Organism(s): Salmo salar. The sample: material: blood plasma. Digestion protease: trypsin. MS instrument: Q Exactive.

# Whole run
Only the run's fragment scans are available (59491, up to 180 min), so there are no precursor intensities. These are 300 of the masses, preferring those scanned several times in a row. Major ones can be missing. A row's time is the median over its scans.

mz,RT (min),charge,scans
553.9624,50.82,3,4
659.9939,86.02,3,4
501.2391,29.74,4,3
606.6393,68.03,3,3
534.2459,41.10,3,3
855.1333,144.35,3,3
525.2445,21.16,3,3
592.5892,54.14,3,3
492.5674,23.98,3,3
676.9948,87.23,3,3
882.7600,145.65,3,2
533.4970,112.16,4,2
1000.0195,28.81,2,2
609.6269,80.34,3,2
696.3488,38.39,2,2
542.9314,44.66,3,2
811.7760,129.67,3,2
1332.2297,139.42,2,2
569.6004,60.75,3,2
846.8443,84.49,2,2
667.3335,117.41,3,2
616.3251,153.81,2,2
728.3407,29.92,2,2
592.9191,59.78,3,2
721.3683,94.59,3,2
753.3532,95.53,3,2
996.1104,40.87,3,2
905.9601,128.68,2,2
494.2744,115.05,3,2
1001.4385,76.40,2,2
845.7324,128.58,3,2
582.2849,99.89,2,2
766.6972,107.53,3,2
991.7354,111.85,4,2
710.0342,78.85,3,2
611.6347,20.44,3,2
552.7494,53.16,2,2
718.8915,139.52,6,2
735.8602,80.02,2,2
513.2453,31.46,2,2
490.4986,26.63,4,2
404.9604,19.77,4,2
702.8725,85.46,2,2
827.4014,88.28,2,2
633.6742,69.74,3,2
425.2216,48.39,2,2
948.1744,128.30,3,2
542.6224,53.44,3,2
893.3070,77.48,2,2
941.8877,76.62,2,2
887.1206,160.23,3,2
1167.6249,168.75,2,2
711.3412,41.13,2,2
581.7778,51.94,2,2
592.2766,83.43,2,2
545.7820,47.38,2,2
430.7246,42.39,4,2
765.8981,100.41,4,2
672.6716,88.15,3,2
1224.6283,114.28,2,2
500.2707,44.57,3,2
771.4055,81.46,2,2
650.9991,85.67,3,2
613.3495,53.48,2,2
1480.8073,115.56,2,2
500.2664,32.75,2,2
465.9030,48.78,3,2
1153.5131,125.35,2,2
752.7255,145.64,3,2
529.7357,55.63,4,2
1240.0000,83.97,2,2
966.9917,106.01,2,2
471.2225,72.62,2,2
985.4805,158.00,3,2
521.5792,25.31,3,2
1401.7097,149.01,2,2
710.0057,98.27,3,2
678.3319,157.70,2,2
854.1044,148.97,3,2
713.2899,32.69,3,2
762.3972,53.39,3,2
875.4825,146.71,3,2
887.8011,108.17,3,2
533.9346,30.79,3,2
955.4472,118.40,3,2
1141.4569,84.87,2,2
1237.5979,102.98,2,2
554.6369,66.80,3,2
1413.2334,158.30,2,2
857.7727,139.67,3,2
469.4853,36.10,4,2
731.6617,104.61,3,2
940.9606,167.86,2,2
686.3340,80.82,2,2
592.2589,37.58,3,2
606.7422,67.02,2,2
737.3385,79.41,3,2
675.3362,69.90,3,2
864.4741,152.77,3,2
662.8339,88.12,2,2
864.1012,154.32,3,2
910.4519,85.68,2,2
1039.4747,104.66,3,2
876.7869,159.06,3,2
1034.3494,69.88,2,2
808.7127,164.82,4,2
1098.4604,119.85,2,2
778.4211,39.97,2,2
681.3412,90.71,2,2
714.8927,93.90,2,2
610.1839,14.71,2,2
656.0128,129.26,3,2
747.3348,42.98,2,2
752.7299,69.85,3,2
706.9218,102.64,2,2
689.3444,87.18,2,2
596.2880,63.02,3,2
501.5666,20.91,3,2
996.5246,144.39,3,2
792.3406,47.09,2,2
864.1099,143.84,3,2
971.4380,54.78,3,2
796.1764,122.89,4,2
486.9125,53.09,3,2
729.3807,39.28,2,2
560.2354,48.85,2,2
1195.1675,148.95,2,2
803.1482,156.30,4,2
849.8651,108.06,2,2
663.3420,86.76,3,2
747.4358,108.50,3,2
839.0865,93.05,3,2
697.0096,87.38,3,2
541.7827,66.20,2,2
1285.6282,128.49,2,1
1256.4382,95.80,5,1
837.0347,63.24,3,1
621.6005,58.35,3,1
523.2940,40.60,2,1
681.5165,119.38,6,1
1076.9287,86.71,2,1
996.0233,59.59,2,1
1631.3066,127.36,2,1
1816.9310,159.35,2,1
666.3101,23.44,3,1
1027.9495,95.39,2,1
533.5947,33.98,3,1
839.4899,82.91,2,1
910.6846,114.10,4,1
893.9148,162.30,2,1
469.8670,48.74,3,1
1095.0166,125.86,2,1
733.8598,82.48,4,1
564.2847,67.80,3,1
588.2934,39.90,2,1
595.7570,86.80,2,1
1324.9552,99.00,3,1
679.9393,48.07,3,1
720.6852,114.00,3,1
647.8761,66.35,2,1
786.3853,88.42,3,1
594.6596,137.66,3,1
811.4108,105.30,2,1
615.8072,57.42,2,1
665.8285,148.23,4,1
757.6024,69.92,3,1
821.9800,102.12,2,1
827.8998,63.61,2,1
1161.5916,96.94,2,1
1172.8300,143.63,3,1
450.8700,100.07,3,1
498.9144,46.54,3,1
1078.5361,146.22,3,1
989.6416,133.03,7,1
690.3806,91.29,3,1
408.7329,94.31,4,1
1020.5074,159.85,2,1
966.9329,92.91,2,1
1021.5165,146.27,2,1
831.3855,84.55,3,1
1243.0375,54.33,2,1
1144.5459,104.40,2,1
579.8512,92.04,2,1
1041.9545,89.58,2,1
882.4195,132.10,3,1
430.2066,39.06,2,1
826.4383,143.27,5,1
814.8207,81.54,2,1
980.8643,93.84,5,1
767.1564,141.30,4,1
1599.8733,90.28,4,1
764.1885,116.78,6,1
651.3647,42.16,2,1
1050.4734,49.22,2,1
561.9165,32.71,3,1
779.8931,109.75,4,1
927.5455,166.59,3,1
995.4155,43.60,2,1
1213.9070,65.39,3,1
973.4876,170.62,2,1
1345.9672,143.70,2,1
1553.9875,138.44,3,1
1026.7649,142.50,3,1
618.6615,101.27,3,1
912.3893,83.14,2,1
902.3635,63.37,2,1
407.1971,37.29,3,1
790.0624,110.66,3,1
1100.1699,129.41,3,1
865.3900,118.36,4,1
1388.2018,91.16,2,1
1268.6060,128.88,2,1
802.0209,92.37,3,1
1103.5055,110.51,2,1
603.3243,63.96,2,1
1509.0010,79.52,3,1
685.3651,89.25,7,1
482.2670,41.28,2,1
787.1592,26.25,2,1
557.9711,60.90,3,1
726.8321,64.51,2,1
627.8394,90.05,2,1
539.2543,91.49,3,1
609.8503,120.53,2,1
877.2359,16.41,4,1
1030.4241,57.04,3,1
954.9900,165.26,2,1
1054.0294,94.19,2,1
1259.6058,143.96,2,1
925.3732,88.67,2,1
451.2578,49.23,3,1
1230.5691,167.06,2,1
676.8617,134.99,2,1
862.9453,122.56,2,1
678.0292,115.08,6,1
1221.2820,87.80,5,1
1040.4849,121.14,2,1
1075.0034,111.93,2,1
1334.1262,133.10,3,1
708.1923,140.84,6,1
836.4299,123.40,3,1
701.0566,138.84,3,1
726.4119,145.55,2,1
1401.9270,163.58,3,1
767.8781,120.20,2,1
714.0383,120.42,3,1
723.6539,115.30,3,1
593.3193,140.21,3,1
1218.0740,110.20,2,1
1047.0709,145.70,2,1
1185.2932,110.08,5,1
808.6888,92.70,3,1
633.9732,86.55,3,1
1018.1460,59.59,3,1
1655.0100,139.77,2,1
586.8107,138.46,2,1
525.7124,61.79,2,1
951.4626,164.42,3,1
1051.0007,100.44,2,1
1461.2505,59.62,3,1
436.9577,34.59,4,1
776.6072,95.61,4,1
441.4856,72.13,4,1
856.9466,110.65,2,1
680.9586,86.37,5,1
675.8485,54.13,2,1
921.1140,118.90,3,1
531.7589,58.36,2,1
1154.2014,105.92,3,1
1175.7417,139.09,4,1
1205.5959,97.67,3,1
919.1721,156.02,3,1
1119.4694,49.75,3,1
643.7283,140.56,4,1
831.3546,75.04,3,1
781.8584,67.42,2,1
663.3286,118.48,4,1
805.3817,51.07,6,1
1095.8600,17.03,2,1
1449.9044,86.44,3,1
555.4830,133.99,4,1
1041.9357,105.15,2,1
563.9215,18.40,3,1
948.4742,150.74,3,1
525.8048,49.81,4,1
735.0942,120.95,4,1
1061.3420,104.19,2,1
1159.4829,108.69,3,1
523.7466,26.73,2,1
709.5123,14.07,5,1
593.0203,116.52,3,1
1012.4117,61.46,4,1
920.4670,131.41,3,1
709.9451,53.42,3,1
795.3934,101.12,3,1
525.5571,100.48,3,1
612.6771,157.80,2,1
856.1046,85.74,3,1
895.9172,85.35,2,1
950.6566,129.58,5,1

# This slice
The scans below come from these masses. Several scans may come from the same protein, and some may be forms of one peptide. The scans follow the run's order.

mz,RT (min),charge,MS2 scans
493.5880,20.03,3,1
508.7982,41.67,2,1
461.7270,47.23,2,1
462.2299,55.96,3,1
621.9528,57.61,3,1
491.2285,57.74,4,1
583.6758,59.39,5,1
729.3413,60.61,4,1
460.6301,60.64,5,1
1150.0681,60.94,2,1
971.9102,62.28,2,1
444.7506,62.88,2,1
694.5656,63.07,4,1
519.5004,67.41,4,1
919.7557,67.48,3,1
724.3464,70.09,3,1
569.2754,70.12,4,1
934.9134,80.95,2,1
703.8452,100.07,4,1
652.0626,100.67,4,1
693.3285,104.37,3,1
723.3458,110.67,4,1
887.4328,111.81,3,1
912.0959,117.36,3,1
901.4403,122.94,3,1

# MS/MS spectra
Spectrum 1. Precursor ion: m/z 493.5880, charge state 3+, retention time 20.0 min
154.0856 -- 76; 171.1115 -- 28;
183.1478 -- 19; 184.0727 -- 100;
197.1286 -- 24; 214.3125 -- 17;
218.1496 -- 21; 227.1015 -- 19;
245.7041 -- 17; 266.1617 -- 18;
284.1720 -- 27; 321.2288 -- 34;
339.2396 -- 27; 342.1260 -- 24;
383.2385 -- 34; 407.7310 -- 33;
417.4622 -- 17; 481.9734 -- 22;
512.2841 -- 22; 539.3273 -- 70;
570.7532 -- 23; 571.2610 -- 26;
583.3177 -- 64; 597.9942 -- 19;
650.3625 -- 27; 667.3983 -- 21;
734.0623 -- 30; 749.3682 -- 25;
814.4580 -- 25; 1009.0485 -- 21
Possible sequences:
1) KPLPEDSEAEVHK | strong
Explained peaks: 266.1617 is y2-H2O, 284.1720 is y2, 321.2288 is b3-H2O, 339.2396 is b3, 383.2385 is y3, 512.2841 is y4, 570.7532 is y10(2+), 583.3177 is y5, 749.3682 is b7-H2O

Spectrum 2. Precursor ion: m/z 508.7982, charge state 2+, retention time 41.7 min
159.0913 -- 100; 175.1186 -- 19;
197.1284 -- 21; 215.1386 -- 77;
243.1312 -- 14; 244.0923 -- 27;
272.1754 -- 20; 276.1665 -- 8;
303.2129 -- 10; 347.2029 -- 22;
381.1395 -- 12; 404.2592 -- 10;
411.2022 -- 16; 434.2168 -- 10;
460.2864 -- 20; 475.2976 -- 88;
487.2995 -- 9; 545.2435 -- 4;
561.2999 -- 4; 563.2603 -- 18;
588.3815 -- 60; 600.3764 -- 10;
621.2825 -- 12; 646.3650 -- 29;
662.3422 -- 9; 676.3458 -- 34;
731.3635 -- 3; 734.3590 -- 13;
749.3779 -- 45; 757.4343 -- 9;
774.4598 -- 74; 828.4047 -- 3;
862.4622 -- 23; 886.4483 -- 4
Possible sequences:
1) EIWLATRK | very strong
Explained peaks: 159.0913 is imm W, 215.1386 is a2, 243.1312 is b2, 303.2129 is y2, 404.2592 is y3, 411.2022 is b3-H2O, 475.2976 is y4, 588.3815 is y5, 757.4343 is y6-NH3, 774.4598 is y6
Another precursor seems to contribute: VQGETFLSTEERK (3+, m/z 508.60): 561.2999 is y4, 662.3422 is y5, 749.3779 is y6, 862.4622 is y7

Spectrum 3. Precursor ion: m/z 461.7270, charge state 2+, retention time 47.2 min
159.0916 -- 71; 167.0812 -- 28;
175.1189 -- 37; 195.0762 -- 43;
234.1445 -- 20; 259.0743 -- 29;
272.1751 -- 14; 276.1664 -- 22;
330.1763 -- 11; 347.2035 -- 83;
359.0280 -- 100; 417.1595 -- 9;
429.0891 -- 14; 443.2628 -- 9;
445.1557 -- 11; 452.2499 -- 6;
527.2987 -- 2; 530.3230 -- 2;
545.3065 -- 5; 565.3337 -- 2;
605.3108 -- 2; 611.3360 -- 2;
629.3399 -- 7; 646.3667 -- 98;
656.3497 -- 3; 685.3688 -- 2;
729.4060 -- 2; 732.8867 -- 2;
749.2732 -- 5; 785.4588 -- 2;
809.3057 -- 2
Possible sequences:
1) EM(+15.99)WLATR | very strong
Explained peaks: 159.0916 is imm W, 175.1189 is y1, 259.0743 is b2-H2O, 276.1664 is y2, 330.1763 is y3-NH3, 347.2035 is y3, 443.2628 is y4-NH3, 445.1557 is b3-H2O, 629.3399 is y5-NH3, 646.3667 is y5, 729.4060 is y6-CH4SO

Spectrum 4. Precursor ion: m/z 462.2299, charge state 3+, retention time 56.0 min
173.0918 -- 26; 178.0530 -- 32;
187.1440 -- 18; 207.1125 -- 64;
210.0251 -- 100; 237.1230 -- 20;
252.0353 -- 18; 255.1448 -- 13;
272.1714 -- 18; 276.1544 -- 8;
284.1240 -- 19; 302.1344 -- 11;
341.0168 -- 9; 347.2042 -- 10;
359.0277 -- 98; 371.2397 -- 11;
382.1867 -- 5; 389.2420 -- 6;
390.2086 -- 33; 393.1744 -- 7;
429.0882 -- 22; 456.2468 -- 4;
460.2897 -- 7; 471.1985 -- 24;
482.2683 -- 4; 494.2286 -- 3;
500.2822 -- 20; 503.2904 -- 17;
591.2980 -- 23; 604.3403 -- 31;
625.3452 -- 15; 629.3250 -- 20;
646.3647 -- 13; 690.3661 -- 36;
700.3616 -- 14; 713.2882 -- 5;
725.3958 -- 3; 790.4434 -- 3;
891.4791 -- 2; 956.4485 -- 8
Possible sequences:
1) HFADLTAEEVPR | strong
Explained peaks: 255.1448 is y2-NH3, 272.1714 is y2, 371.2397 is y3, 471.1985 is b4, 482.2683 is y4-H2O, 500.2822 is y4, 629.3250 is y5, 700.3616 is y6

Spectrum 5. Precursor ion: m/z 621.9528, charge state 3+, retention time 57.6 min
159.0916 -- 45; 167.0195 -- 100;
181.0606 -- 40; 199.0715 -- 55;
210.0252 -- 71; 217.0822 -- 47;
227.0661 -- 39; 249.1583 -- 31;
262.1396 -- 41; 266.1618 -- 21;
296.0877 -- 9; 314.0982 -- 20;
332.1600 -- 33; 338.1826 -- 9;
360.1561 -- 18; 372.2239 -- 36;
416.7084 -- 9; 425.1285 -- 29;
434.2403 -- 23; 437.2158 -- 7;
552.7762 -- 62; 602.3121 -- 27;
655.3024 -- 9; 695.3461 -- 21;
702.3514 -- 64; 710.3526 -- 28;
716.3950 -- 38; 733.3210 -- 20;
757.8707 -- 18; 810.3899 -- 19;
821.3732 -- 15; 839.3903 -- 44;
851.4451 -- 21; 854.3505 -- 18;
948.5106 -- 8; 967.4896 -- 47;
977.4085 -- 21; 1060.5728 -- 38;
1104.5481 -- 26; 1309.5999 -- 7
Possible sequences:
1) EDSEAEVHKEFETWK | very strong
Explained peaks: 159.0916 is imm W, 217.0822 is a2, 227.0661 is b2-H2O, 266.1618 is int. HK, 314.0982 is b3-H2O, 434.2403 is y3, 437.2158 is int. AEVH, 552.7762 is y8(2+), 602.3121 is y9(2+), 702.3514 is y11(2+), 710.3526 is y5, 757.8707 is y12-H2O(2+), 810.3899 is y13(2+), 839.3903 is y6, 967.4896 is y7, 1104.5481 is y8

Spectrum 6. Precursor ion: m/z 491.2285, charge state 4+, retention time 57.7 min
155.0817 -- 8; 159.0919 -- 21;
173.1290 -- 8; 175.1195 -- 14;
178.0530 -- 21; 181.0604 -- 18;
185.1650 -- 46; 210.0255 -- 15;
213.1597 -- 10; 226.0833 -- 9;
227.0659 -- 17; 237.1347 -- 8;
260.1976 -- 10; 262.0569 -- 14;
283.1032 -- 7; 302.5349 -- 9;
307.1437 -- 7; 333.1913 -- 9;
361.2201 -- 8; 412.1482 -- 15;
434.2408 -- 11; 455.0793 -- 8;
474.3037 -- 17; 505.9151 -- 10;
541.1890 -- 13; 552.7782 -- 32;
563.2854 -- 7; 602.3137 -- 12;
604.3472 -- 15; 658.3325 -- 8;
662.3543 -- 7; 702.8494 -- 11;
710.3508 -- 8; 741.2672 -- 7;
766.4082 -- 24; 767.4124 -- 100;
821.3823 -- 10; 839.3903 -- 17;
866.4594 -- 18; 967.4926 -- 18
Possible sequences:
1) QDGEEAEVHKEFETWK | very strong
Explained peaks: 159.0919 is imm W, 226.0833 is b2-H2O, 227.0659 is b2-NH3, 283.1032 is b3-H2O, 333.1913 is y2, 412.1482 is b4-H2O, 434.2408 is y3, 541.1890 is b5-H2O, 552.7782 is y8(2+), 563.2854 is y4, 602.3137 is y9(2+), 710.3508 is y5, 741.2672 is b7-H2O, 821.3823 is y6-H2O, 839.3903 is y6, 967.4926 is y7

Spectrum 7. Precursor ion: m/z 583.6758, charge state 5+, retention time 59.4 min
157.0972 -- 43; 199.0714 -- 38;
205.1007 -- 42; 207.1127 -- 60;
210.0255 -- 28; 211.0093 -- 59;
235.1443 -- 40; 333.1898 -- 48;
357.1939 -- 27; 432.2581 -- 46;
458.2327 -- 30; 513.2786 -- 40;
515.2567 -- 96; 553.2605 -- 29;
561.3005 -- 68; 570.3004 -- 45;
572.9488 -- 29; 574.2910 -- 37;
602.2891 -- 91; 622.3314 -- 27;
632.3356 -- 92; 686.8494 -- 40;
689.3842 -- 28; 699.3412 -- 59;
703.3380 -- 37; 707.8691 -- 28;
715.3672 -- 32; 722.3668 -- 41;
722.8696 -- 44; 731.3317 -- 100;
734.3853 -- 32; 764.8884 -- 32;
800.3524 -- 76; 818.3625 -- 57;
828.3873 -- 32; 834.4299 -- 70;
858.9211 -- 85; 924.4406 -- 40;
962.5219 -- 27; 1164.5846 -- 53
Possible sequences:
1) RAETGSESFTMGMNHLSDKTTAEVTGR at M+1 | very strong
Explained peaks: 333.1898 is y3, 432.2581 is y4, 458.2327 is b4, 515.2567 is b5, 561.3005 is y5, 572.9488 is y16(3+), 574.2910 is a6, 602.2891 is b6, 632.3356 is y6, 699.3412 is y19(3+), 703.3380 is a7, 707.8691 is y13(2+), 715.3672 is y7-H2O, 731.3317 is b7, 764.8884 is y14(2+), 800.3524 is b8-H2O, 818.3625 is b8, 834.4299 is y8, 858.9211 is y16(2+), 924.4406 is y17(2+), 962.5219 is y9, 1164.5846 is y11

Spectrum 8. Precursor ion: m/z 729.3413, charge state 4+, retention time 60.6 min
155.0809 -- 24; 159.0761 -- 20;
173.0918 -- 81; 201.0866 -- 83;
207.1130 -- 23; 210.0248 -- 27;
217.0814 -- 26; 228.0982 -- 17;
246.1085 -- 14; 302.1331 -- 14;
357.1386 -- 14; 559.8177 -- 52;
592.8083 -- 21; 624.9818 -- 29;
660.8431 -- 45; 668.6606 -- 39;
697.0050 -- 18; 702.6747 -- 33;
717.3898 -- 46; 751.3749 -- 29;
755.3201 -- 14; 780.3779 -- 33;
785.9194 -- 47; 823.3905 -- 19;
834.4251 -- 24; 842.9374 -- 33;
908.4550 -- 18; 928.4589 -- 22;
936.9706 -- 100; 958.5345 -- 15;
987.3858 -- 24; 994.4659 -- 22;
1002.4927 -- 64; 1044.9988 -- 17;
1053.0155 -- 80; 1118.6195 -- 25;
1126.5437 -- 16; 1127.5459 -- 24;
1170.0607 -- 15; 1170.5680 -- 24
Possible sequences:
1) AETGSESFTMGMNHLSDKTTAEVTGRR at M+1 | very strong
Explained peaks: 159.0761 is int. TG, 173.0918 is a2, 201.0866 is b2, 217.0814 is int. SE, 228.0982 is int. TGS-H2O, 246.1085 is int. TGS, 302.1331 is b3, 559.8177 is y10(2+), 624.9818 is y17(3+), 660.8431 is y12(2+), 668.6606 is y18(3+), 717.3898 is y6, 751.3749 is y20(3+), 780.3779 is y21(3+), 785.9194 is y14(2+), 823.3905 is y22(3+), 834.4251 is y15-NH3(2+), 842.9374 is y15(2+), 908.4550 is y16(2+), 928.4589 is y17-NH3(2+), 936.9706 is y17(2+), 1002.4927 is y18(2+), 1053.0155 is y19(2+), 1118.6195 is y10, 1126.5437 is y20(2+), 1170.0607 is y21(2+), 1170.5680 is y21(2+) isotope

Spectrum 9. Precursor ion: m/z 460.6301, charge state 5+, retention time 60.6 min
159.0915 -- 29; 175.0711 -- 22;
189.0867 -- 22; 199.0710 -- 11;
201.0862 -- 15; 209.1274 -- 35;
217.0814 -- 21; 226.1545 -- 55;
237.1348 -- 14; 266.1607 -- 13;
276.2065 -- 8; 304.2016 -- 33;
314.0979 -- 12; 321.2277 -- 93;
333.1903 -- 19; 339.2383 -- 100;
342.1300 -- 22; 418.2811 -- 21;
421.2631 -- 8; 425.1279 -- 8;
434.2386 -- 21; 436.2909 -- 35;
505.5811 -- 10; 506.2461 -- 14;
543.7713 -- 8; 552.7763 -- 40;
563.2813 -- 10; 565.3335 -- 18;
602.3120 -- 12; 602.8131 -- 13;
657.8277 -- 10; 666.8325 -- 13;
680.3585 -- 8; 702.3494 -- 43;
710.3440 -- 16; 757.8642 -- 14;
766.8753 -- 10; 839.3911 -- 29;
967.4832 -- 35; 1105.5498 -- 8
Compared with scan 5, this peptide measures about 435.28 Da heavier. Recurring here: that scan's y3, y5, y6, y8(2+), y9(2+) and y11(2+).
Possible sequences:
1) KPLPEDSEAEVHKEFETWK | very strong
Explained peaks: 159.0915 is imm W, 189.0867 is int. SE-CO, 199.0710 is int. SE-H2O, 201.0862 is int. EA, 209.1274 is b2-NH3, 217.0814 is int. SE, 226.1545 is b2, 237.1348 is int. VH, 266.1607 is int. HK, 321.2277 is b3-H2O, 333.1903 is y2, 339.2383 is b3, 342.1300 is int. PED, 418.2811 is b4-H2O, 434.2386 is y3, 436.2909 is b4, 543.7713 is y8-H2O(2+), 552.7763 is y8(2+), 563.2813 is y4, 565.3335 is b5, 602.3120 is y9(2+), 602.8131 is y9(2+) isotope, 680.3585 is b6, 702.3494 is y11(2+), 710.3440 is y5, 757.8642 is y12-H2O(2+), 766.8753 is y12(2+), 839.3911 is y6

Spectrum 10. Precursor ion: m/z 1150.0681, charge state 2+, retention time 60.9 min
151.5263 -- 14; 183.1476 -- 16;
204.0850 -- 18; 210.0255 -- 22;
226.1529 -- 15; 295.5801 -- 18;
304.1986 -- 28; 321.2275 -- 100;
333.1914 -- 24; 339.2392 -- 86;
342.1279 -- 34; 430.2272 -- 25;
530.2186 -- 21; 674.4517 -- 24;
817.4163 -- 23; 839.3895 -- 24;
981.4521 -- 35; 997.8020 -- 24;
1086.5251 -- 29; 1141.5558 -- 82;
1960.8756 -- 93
Same neutral mass as scan 9, at another charge and at about the same time. Recurring here: scan 9's b2, b3, y2 and y6.
Possible sequences:
1) KPLPEDSEAEVHKEFETWK | weak
Explained peaks: 226.1529 is b2, 321.2275 is b3-H2O, 333.1914 is y2, 339.2392 is b3, 342.1279 is int. PED, 839.3895 is y6, 1086.5251 is y8-H2O, 1141.5558 is prec-NH3(2+), 1960.8756 is y16

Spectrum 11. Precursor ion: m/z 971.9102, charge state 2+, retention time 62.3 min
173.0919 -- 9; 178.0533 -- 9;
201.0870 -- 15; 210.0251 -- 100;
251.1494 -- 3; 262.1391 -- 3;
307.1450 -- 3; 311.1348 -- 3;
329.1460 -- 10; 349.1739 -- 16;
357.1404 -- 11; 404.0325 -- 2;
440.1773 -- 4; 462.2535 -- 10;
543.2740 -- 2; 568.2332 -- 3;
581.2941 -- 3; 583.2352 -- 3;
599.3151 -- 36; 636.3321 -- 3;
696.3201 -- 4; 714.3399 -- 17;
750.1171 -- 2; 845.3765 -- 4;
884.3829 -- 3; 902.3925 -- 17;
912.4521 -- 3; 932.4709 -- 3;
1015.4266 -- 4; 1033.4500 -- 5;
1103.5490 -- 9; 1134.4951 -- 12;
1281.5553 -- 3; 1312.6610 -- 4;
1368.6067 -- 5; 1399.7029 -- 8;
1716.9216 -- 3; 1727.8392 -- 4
Possible sequences:
1) AETGSESFTMGMN(+0.98)HLSDK | very strong
Explained peaks: 173.0919 is a2, 201.0870 is b2, 251.1494 is int. HL, 262.1391 is y2, 349.1739 is y3, 462.2535 is y4, 581.2941 is y5-H2O, 599.3151 is y5, 696.3201 is y6-H2O, 714.3399 is y6, 845.3765 is y7, 884.3829 is y8-H2O, 902.3925 is y8, 1015.4266 is y9-H2O, 1033.4500 is y9, 1134.4951 is y10, 1281.5553 is y11, 1368.6067 is y12

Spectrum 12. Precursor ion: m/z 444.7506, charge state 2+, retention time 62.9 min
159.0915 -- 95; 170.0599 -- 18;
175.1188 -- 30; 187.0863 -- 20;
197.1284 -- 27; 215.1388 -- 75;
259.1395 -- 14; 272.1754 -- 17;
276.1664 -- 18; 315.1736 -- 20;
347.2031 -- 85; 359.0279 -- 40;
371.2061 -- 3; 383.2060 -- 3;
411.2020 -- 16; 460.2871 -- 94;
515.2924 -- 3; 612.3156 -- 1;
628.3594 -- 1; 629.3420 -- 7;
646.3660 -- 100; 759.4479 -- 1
Against scan 2, this peptide measures about 128.10 Da lighter. Moved by the same mass: that scan's y2 to 175.1188 (y1 here), y3 to 276.1664 (y2 here), y4 to 347.2031 (y3 here), y5 to 460.2871 (y4 here), y6 to 646.3660 (y5 here).
Possible sequences:
1) EIWLATR | very strong
Explained peaks: 159.0915 is imm W, 175.1188 is y1, 215.1388 is a2, 259.1395 is y2-NH3, 276.1664 is y2, 315.1736 is y5-NH3(2+), 347.2031 is y3, 371.2061 is int. WLA, 411.2020 is b3-H2O, 460.2871 is y4, 628.3594 is y5-H2O, 629.3420 is y5-NH3, 646.3660 is y5, 759.4479 is y6

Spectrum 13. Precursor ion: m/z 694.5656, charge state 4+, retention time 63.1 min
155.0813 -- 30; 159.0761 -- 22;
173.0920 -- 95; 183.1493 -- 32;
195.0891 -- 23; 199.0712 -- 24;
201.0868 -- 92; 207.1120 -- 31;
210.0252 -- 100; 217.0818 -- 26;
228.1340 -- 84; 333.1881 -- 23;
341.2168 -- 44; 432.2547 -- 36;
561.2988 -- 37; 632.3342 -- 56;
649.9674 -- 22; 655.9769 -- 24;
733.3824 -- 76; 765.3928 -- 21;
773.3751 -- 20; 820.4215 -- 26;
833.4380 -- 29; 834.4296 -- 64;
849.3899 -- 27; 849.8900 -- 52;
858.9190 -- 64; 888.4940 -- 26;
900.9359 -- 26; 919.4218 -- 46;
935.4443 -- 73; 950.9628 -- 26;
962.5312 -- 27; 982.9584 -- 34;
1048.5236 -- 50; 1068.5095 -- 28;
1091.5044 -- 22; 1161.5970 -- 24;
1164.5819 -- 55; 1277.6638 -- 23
Possible sequences:
1) AETGSESFTM(+15.99)GMNHLSDKTTAEVTGR at M+2 | strong
Explained peaks: 159.0761 is int. TG, 173.0920 is a2, 199.0712 is int. SE-H2O, 201.0868 is b2, 217.0818 is int. SE, 333.1881 is y3, 432.2547 is y4, 561.2988 is y5, 632.3342 is y6, 733.3824 is y7, 834.4296 is y8, 858.9190 is y16(2+), 950.9628 is y18-CH4SO(2+), 962.5312 is y9, 982.9584 is y18(2+), 1091.5044 is y20-NH3(2+), 1164.5819 is y11, 1277.6638 is y12

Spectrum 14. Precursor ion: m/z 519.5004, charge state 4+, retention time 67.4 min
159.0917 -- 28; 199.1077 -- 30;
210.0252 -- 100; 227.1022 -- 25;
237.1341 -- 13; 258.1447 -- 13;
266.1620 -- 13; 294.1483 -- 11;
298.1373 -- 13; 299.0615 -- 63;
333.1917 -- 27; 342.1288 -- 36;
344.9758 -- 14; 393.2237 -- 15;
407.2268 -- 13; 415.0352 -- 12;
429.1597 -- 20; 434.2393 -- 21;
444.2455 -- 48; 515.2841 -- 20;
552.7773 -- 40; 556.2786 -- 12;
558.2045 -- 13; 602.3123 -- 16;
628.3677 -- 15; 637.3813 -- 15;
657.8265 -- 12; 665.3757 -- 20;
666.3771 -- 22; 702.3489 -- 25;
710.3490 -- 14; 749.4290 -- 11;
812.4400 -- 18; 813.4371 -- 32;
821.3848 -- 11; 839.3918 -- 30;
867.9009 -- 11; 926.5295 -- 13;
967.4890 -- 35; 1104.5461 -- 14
Compared with scan 6, this peptide measures about 113.09 Da heavier. Shared peaks include scan 6's y2, y3, y5, y6, y7, y8(2+) and y9(2+).
Possible sequences:
1) LQDGEEAEVHKEFETWK | very strong
Explained peaks: 159.0917 is imm W, 333.1917 is y2, 434.2393 is y3, 552.7773 is y8(2+), 602.3123 is y9(2+), 657.8265 is y10-H2O(2+), 702.3489 is y11(2+), 710.3490 is y5, 839.3918 is y6, 967.4890 is y7, 1104.5461 is y8

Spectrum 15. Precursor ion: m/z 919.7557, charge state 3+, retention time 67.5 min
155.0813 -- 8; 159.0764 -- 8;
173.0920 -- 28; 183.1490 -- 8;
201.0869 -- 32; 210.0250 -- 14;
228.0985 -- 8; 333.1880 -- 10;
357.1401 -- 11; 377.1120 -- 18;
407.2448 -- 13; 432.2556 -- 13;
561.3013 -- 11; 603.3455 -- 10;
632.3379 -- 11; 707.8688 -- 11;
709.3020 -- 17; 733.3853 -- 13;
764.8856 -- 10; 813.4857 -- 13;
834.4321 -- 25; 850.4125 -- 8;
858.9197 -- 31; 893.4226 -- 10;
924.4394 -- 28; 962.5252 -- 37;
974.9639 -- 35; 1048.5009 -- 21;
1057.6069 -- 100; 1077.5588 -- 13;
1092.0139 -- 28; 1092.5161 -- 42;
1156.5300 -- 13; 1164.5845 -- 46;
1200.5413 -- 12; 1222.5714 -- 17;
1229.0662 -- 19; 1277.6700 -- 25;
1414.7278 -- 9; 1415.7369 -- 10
Possible sequences:
1) AETGSESFTMGMNHLSDKTTAEVTGR | very strong
Explained peaks: 159.0764 is int. TG, 173.0920 is a2, 201.0869 is b2, 333.1880 is y3, 432.2556 is y4, 561.3013 is y5, 632.3379 is y6, 707.8688 is y13(2+), 733.3853 is y7, 764.8856 is y14(2+), 834.4321 is y8, 850.4125 is y16-NH3(2+), 858.9197 is y16(2+), 924.4394 is y17(2+), 962.5252 is y9, 974.9639 is y18(2+), 1048.5009 is y19(2+), 1077.5588 is y10, 1092.0139 is y20(2+), 1092.5161 is y20(2+) isotope, 1156.5300 is y21(2+), 1164.5845 is y11, 1277.6700 is y12, 1414.7278 is y13, 1415.7369 is y13 isotope

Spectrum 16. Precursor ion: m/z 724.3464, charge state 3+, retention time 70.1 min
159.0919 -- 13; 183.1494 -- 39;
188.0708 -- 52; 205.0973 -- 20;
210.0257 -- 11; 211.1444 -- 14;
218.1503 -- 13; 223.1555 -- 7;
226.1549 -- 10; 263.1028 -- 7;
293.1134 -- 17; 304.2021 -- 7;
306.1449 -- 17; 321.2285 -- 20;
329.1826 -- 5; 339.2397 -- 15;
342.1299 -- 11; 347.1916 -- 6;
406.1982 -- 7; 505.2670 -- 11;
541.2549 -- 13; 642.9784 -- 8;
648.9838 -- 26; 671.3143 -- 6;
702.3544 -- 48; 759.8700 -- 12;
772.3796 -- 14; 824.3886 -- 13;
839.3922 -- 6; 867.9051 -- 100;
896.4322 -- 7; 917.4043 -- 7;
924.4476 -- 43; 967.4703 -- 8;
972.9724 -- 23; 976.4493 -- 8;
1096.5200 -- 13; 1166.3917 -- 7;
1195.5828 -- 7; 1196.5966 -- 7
Possible sequences:
1) PLPEDSEAEVHKEFETWK | weak
Explained peaks: 159.0919 is imm W, 183.1494 is a2, 211.1444 is b2, 342.1299 is int. PED, 702.3544 is y11(2+), 839.3922 is b8, 867.9051 is y14(2+)

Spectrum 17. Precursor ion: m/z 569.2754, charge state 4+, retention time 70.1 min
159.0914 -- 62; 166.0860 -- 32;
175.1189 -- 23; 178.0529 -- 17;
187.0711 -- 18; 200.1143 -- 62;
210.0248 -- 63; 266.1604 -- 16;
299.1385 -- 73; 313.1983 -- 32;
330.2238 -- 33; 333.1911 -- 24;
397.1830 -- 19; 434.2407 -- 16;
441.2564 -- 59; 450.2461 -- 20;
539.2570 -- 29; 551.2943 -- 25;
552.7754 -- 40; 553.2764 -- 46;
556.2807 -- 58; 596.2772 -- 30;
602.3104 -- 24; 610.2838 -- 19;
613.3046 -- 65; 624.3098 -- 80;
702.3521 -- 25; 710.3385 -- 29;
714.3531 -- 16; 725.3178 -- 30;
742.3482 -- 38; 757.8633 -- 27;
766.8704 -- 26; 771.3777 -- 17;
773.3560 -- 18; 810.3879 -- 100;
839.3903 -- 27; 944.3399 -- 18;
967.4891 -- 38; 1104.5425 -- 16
Compared with scan 14, this peptide measures about 199.10 Da heavier. The peaks in common include that scan's y2, y3, y6, y7, y8, y8(2+), y9(2+) and y11(2+).
Possible sequences:
1) (+43.01)-RLQDGEEAEVHKEFETWK | strong
Explained peaks: 159.0914 is imm W, 187.0711 is int. GE, 200.1143 is b1, 266.1604 is int. HK, 313.1983 is b2, 333.1911 is y2, 434.2407 is y3, 441.2564 is b3, 539.2570 is b4-NH3, 552.7754 is y8(2+), 553.2764 is y8(2+) isotope, 556.2807 is b4, 596.2772 is b5-NH3, 602.3104 is y9(2+), 613.3046 is b5, 702.3521 is y11(2+), 714.3531 is a6, 725.3178 is b6-NH3, 742.3482 is b6, 757.8633 is y12-H2O(2+), 766.8704 is y12(2+), 839.3903 is y6, 967.4891 is y7, 1104.5425 is y8

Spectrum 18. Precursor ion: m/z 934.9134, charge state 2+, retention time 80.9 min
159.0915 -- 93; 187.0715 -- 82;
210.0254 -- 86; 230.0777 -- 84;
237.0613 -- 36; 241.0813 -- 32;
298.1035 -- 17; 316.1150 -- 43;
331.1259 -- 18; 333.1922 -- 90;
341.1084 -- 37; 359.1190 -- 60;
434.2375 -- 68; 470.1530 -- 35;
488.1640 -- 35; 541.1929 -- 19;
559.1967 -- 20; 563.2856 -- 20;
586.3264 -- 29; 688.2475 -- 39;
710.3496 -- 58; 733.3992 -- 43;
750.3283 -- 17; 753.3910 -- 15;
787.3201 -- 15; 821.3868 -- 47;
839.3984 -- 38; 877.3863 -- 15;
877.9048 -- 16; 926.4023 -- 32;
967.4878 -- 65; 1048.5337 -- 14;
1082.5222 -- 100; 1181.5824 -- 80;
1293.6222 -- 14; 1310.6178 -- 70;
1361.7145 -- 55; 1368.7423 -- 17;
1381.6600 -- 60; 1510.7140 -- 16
Possible sequences:
1) DGGEEAEVDKEFETWK | very strong
Explained peaks: 159.0915 is imm W, 187.0715 is int. GE, 230.0777 is b3, 298.1035 is int. GEE-H2O, 316.1150 is int. GEE, 331.1259 is a4, 333.1922 is y2, 341.1084 is b4-H2O, 359.1190 is b4, 434.2375 is y3, 470.1530 is b5-H2O, 488.1640 is b5, 541.1929 is b6-H2O, 559.1967 is b6, 563.2856 is y4, 688.2475 is b7, 710.3496 is y5, 787.3201 is b8, 821.3868 is y6-H2O, 839.3984 is y6, 877.3863 is y15(2+), 926.4023 is prec-NH3(2+), 967.4878 is y7, 1082.5222 is y8, 1181.5824 is y9, 1293.6222 is y10-NH3, 1310.6178 is y10, 1381.6600 is y11, 1510.7140 is y12

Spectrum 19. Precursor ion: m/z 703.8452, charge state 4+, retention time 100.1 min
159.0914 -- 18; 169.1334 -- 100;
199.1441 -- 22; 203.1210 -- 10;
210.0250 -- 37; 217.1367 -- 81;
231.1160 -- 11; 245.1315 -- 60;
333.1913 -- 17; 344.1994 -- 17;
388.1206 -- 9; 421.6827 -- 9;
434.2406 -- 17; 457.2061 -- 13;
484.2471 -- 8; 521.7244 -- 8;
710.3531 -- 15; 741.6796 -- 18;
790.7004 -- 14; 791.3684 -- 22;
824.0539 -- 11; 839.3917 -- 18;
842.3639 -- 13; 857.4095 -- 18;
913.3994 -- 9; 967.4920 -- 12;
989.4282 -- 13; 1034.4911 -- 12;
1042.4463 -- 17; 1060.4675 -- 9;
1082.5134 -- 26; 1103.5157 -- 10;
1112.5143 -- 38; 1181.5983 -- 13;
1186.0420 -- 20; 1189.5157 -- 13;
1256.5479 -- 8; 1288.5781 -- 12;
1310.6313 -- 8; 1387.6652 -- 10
Compared with scan 18, this peptide measures about 943.54 Da heavier. The peaks in common include that scan's y2, y3, y5, y6, y7, y8 and y10.
Possible sequences:
1) LMVVFPTRDGGEEAEVDKEFETWK | very strong
Explained peaks: 159.0914 is imm W, 199.1441 is int. VV, 203.1210 is int. MV-CO, 217.1367 is a2, 231.1160 is int. MV, 245.1315 is b2, 333.1913 is y2, 344.1994 is b3, 434.2406 is y3, 484.2471 is y7(2+), 710.3531 is y5, 741.6796 is y19(3+), 790.7004 is y20(3+), 839.3917 is y6, 857.4095 is b16-NH3(2+), 967.4920 is y7, 1082.5134 is y8, 1310.6313 is y10

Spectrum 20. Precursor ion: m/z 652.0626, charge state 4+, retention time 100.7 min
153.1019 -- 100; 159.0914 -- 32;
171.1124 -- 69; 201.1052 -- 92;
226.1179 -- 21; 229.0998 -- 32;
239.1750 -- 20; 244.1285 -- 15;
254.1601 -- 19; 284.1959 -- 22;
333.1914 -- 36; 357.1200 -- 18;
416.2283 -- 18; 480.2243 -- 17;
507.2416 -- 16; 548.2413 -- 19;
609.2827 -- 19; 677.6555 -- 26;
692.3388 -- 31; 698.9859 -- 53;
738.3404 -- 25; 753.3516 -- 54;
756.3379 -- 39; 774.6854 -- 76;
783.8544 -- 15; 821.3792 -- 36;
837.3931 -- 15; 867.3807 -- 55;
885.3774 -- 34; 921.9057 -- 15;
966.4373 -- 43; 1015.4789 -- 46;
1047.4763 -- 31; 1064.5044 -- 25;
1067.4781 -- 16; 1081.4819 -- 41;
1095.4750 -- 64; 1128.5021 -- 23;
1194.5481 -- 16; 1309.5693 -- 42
Possible sequences:
1) GLLPMPRPEEEEVDKEFEM(+15.99)WK | strong
Explained peaks: 153.1019 is b2-H2O, 159.0914 is imm W, 171.1124 is b2, 201.1052 is int. PM-CO, 229.0998 is int. PM, 244.1285 is int. DK, 254.1601 is int. PR, 284.1959 is b3, 333.1914 is y2, 416.2283 is y3-CH4SO, 480.2243 is y3, 507.2416 is y7(2+), 692.3388 is y5-CH4SO, 738.3404 is int. PRPEEE, 756.3379 is y5, 774.6854 is y18(3+), 821.3792 is y6-CH4SO, 885.3774 is y6, 1015.4789 is y16-CH4SO(2+), 1047.4763 is y16(2+), 1064.5044 is y8-CH4SO, 1128.5021 is y8

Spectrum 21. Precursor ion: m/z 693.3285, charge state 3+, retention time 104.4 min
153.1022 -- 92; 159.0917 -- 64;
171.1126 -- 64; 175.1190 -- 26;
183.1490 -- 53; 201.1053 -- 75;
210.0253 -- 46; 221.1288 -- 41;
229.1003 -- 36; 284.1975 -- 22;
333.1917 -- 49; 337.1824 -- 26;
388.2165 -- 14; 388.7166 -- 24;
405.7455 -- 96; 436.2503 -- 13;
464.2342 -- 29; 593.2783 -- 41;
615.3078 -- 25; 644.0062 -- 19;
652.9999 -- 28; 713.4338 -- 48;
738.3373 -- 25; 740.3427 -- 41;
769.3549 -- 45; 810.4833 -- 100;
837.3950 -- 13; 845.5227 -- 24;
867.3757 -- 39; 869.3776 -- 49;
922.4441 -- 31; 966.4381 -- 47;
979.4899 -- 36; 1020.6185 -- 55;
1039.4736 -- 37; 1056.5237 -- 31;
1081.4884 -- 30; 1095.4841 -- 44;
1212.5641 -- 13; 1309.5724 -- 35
Possible sequences:
1) PRPEEEEVDKEFEMWK | strong
Explained peaks: 159.0917 is imm W, 333.1917 is y2, 464.2342 is y3, 593.2783 is y4, 738.3373 is b6, 740.3427 is y5, 867.3757 is b7, 869.3776 is y6, 966.4381 is b8, 979.4899 is y7-H2O, 1039.4736 is prec(2+), 1081.4884 is b9, 1095.4841 is y8-NH3

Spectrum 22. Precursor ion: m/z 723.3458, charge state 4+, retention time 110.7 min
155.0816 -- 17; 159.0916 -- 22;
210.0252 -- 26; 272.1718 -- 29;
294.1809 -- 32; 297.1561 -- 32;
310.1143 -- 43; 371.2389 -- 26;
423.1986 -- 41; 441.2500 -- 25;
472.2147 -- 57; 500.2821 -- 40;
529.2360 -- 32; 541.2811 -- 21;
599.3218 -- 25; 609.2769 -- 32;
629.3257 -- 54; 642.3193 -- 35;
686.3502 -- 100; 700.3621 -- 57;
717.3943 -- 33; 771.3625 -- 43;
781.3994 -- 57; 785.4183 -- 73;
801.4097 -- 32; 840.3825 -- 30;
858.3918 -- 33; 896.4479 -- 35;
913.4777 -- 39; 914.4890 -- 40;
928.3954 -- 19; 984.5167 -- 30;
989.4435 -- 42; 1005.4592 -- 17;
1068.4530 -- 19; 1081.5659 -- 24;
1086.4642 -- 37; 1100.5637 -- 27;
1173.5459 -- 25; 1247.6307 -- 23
Against scan 4, the neutral mass is about 1505.69 Da heavier. Shared peaks include scan 4's y2, y3, y4, y5 and y6.
Possible sequences:
1) RAENGLESFTMGVNHFADLTAEEVPR | strong
Explained peaks: 272.1718 is y2, 371.2389 is y3, 500.2821 is y4, 629.3257 is y5, 700.3621 is y6, 801.4097 is y7, 840.3825 is b8-NH3, 914.4890 is y8, 1100.5637 is y10, 1173.5459 is y21-NH3(2+), 1247.6307 is y11

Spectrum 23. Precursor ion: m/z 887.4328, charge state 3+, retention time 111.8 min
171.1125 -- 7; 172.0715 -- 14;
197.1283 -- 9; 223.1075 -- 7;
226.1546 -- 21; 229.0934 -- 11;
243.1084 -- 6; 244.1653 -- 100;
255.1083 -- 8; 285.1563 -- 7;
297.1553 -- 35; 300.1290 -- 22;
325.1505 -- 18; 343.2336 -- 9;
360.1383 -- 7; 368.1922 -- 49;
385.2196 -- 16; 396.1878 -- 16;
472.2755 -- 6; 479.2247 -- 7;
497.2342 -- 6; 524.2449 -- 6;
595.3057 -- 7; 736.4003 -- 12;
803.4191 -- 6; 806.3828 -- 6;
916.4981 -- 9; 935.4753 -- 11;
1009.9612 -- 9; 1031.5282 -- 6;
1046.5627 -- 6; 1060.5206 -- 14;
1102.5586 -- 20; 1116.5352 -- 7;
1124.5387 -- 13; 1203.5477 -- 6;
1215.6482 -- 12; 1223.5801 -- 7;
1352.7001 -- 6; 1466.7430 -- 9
Possible sequences:
1) AGNGLESYTMAVNHLADLTTEEVPK | very strong
Explained peaks: 171.1125 is int. GL, 172.0715 is int. GN, 197.1283 is int. VP, 226.1546 is y2-H2O, 229.0934 is int. GNG, 243.1084 is b3, 244.1653 is y2, 285.1563 is int. NGL, 300.1290 is b4, 343.2336 is y3, 360.1383 is int. TEE, 396.1878 is b5-NH3, 472.2755 is y4, 524.2449 is b6-H2O, 803.4191 is y7, 806.3828 is b16-H2O(2+), 916.4981 is y8, 1031.5282 is y9, 1102.5586 is y10, 1124.5387 is y20(2+), 1215.6482 is y11, 1352.7001 is y12, 1466.7430 is y13

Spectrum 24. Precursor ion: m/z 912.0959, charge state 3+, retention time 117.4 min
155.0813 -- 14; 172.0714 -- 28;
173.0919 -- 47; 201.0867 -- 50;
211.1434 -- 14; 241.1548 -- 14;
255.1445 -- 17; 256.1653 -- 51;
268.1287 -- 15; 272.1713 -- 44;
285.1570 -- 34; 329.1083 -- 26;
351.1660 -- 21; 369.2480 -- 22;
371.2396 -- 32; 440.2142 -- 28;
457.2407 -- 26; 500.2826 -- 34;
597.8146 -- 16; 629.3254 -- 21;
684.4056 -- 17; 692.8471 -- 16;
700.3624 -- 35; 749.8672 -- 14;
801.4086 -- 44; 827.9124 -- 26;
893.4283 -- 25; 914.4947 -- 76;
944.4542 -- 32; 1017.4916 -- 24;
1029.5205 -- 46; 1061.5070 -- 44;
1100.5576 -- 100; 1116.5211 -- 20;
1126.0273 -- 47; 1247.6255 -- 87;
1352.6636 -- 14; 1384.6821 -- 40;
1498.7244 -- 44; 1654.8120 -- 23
Relative to scan 22, this peptide measures about 156.09 Da lighter. The peaks in common include scan 22's y3, y4, y5, y6, y7, y8, y10 and y11.
Possible sequences:
1) AENGLESFTMGVNHFADLTAEEVPR | very strong
Explained peaks: 172.0714 is int. NG, 173.0919 is a2, 201.0867 is b2, 255.1445 is y2-NH3, 272.1713 is y2, 285.1570 is int. NGL, 371.2396 is y3, 500.2826 is y4, 629.3254 is y5, 692.8471 is y12(2+), 700.3624 is y6, 749.8672 is y13(2+), 801.4086 is y7, 827.9124 is y15(2+), 893.4283 is y16(2+), 914.4947 is y8, 1017.4916 is y18(2+), 1029.5205 is y9, 1100.5576 is y10, 1116.5211 is y20-H2O(2+), 1247.6255 is y11, 1384.6821 is y12, 1498.7244 is y13, 1654.8120 is y15

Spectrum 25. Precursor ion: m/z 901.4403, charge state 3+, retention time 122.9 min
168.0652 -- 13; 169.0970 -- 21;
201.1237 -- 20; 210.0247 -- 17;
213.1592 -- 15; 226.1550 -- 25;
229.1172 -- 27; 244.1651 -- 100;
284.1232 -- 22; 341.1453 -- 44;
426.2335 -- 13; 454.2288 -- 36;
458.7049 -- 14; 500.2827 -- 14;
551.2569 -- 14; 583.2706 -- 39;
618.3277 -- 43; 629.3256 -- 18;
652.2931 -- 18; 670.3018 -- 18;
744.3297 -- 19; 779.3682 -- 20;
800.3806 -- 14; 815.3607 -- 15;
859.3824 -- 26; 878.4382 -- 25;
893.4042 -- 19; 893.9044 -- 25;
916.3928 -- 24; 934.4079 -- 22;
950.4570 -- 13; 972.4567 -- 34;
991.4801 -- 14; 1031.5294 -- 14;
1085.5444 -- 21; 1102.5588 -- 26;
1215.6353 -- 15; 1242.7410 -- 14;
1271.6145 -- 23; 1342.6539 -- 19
Possible sequences: unknown

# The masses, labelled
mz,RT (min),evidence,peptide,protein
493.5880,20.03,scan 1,KPLPEDSEAEVHK,salarin
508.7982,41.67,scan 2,EIWLATRK,salarin
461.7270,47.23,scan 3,EM(+15.99)WLATR,salarin
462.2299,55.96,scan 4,HFADLTAEEVPR,salarin
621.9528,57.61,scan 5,EDSEAEVHKEFETWK,salarin
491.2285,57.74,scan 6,QDGEEAEVHKEFETWK,salarin
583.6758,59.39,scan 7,RAETGSESFTMGMNHLSDKTTAEVTGR at M+1,salarin
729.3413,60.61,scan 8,AETGSESFTMGMNHLSDKTTAEVTGRR at M+1,salarin
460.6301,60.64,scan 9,KPLPEDSEAEVHKEFETWK,salarin
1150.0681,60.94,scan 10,KPLPEDSEAEVHKEFETWK (uncertain),"salarin, if the peptide is right"
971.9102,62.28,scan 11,AETGSESFTMGMN(+0.98)HLSDK,salarin
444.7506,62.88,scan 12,EIWLATR,salarin
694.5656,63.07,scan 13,AETGSESFTM(+15.99)GMNHLSDKTTAEVTGR at M+2,salarin
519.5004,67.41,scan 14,LQDGEEAEVHKEFETWK,salarin
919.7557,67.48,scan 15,AETGSESFTMGMNHLSDKTTAEVTGR,salarin
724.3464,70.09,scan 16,PLPEDSEAEVHKEFETWK (uncertain),"salarin, if the peptide is right"
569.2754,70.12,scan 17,(+43.01)-RLQDGEEAEVHKEFETWK,salarin
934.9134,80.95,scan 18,DGGEEAEVDKEFETWK,salarin
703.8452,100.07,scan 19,LMVVFPTRDGGEEAEVDKEFETWK,salarin
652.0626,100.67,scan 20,GLLPMPRPEEEEVDKEFEM(+15.99)WK,salarin
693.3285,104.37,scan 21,PRPEEEEVDKEFEMWK,salarin
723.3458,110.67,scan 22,RAENGLESFTMGVNHFADLTAEEVPR,salarin
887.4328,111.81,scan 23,AGNGLESYTMAVNHLADLTTEEVPK,salarin
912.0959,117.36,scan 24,AENGLESFTMGVNHFADLTAEEVPR,salarin
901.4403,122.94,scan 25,unlabelled,-

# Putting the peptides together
- Scans 1, 2, 3, 4, 5, 6, 7, 8, 9, 11, 12, 13, 14, 15, 17, 18, 19, 20, 21, 22, 23 and 24: 21 peptides of Cystein proteinase inhibitor protein salarin (salarin, Q70SU8). These scans cover residues 20-38, 56-62, 72-117, 135-141, 178-201, 234-278, 296-303 and 311-336 of its 342 residues. Scans 10 and 16 may belong here too.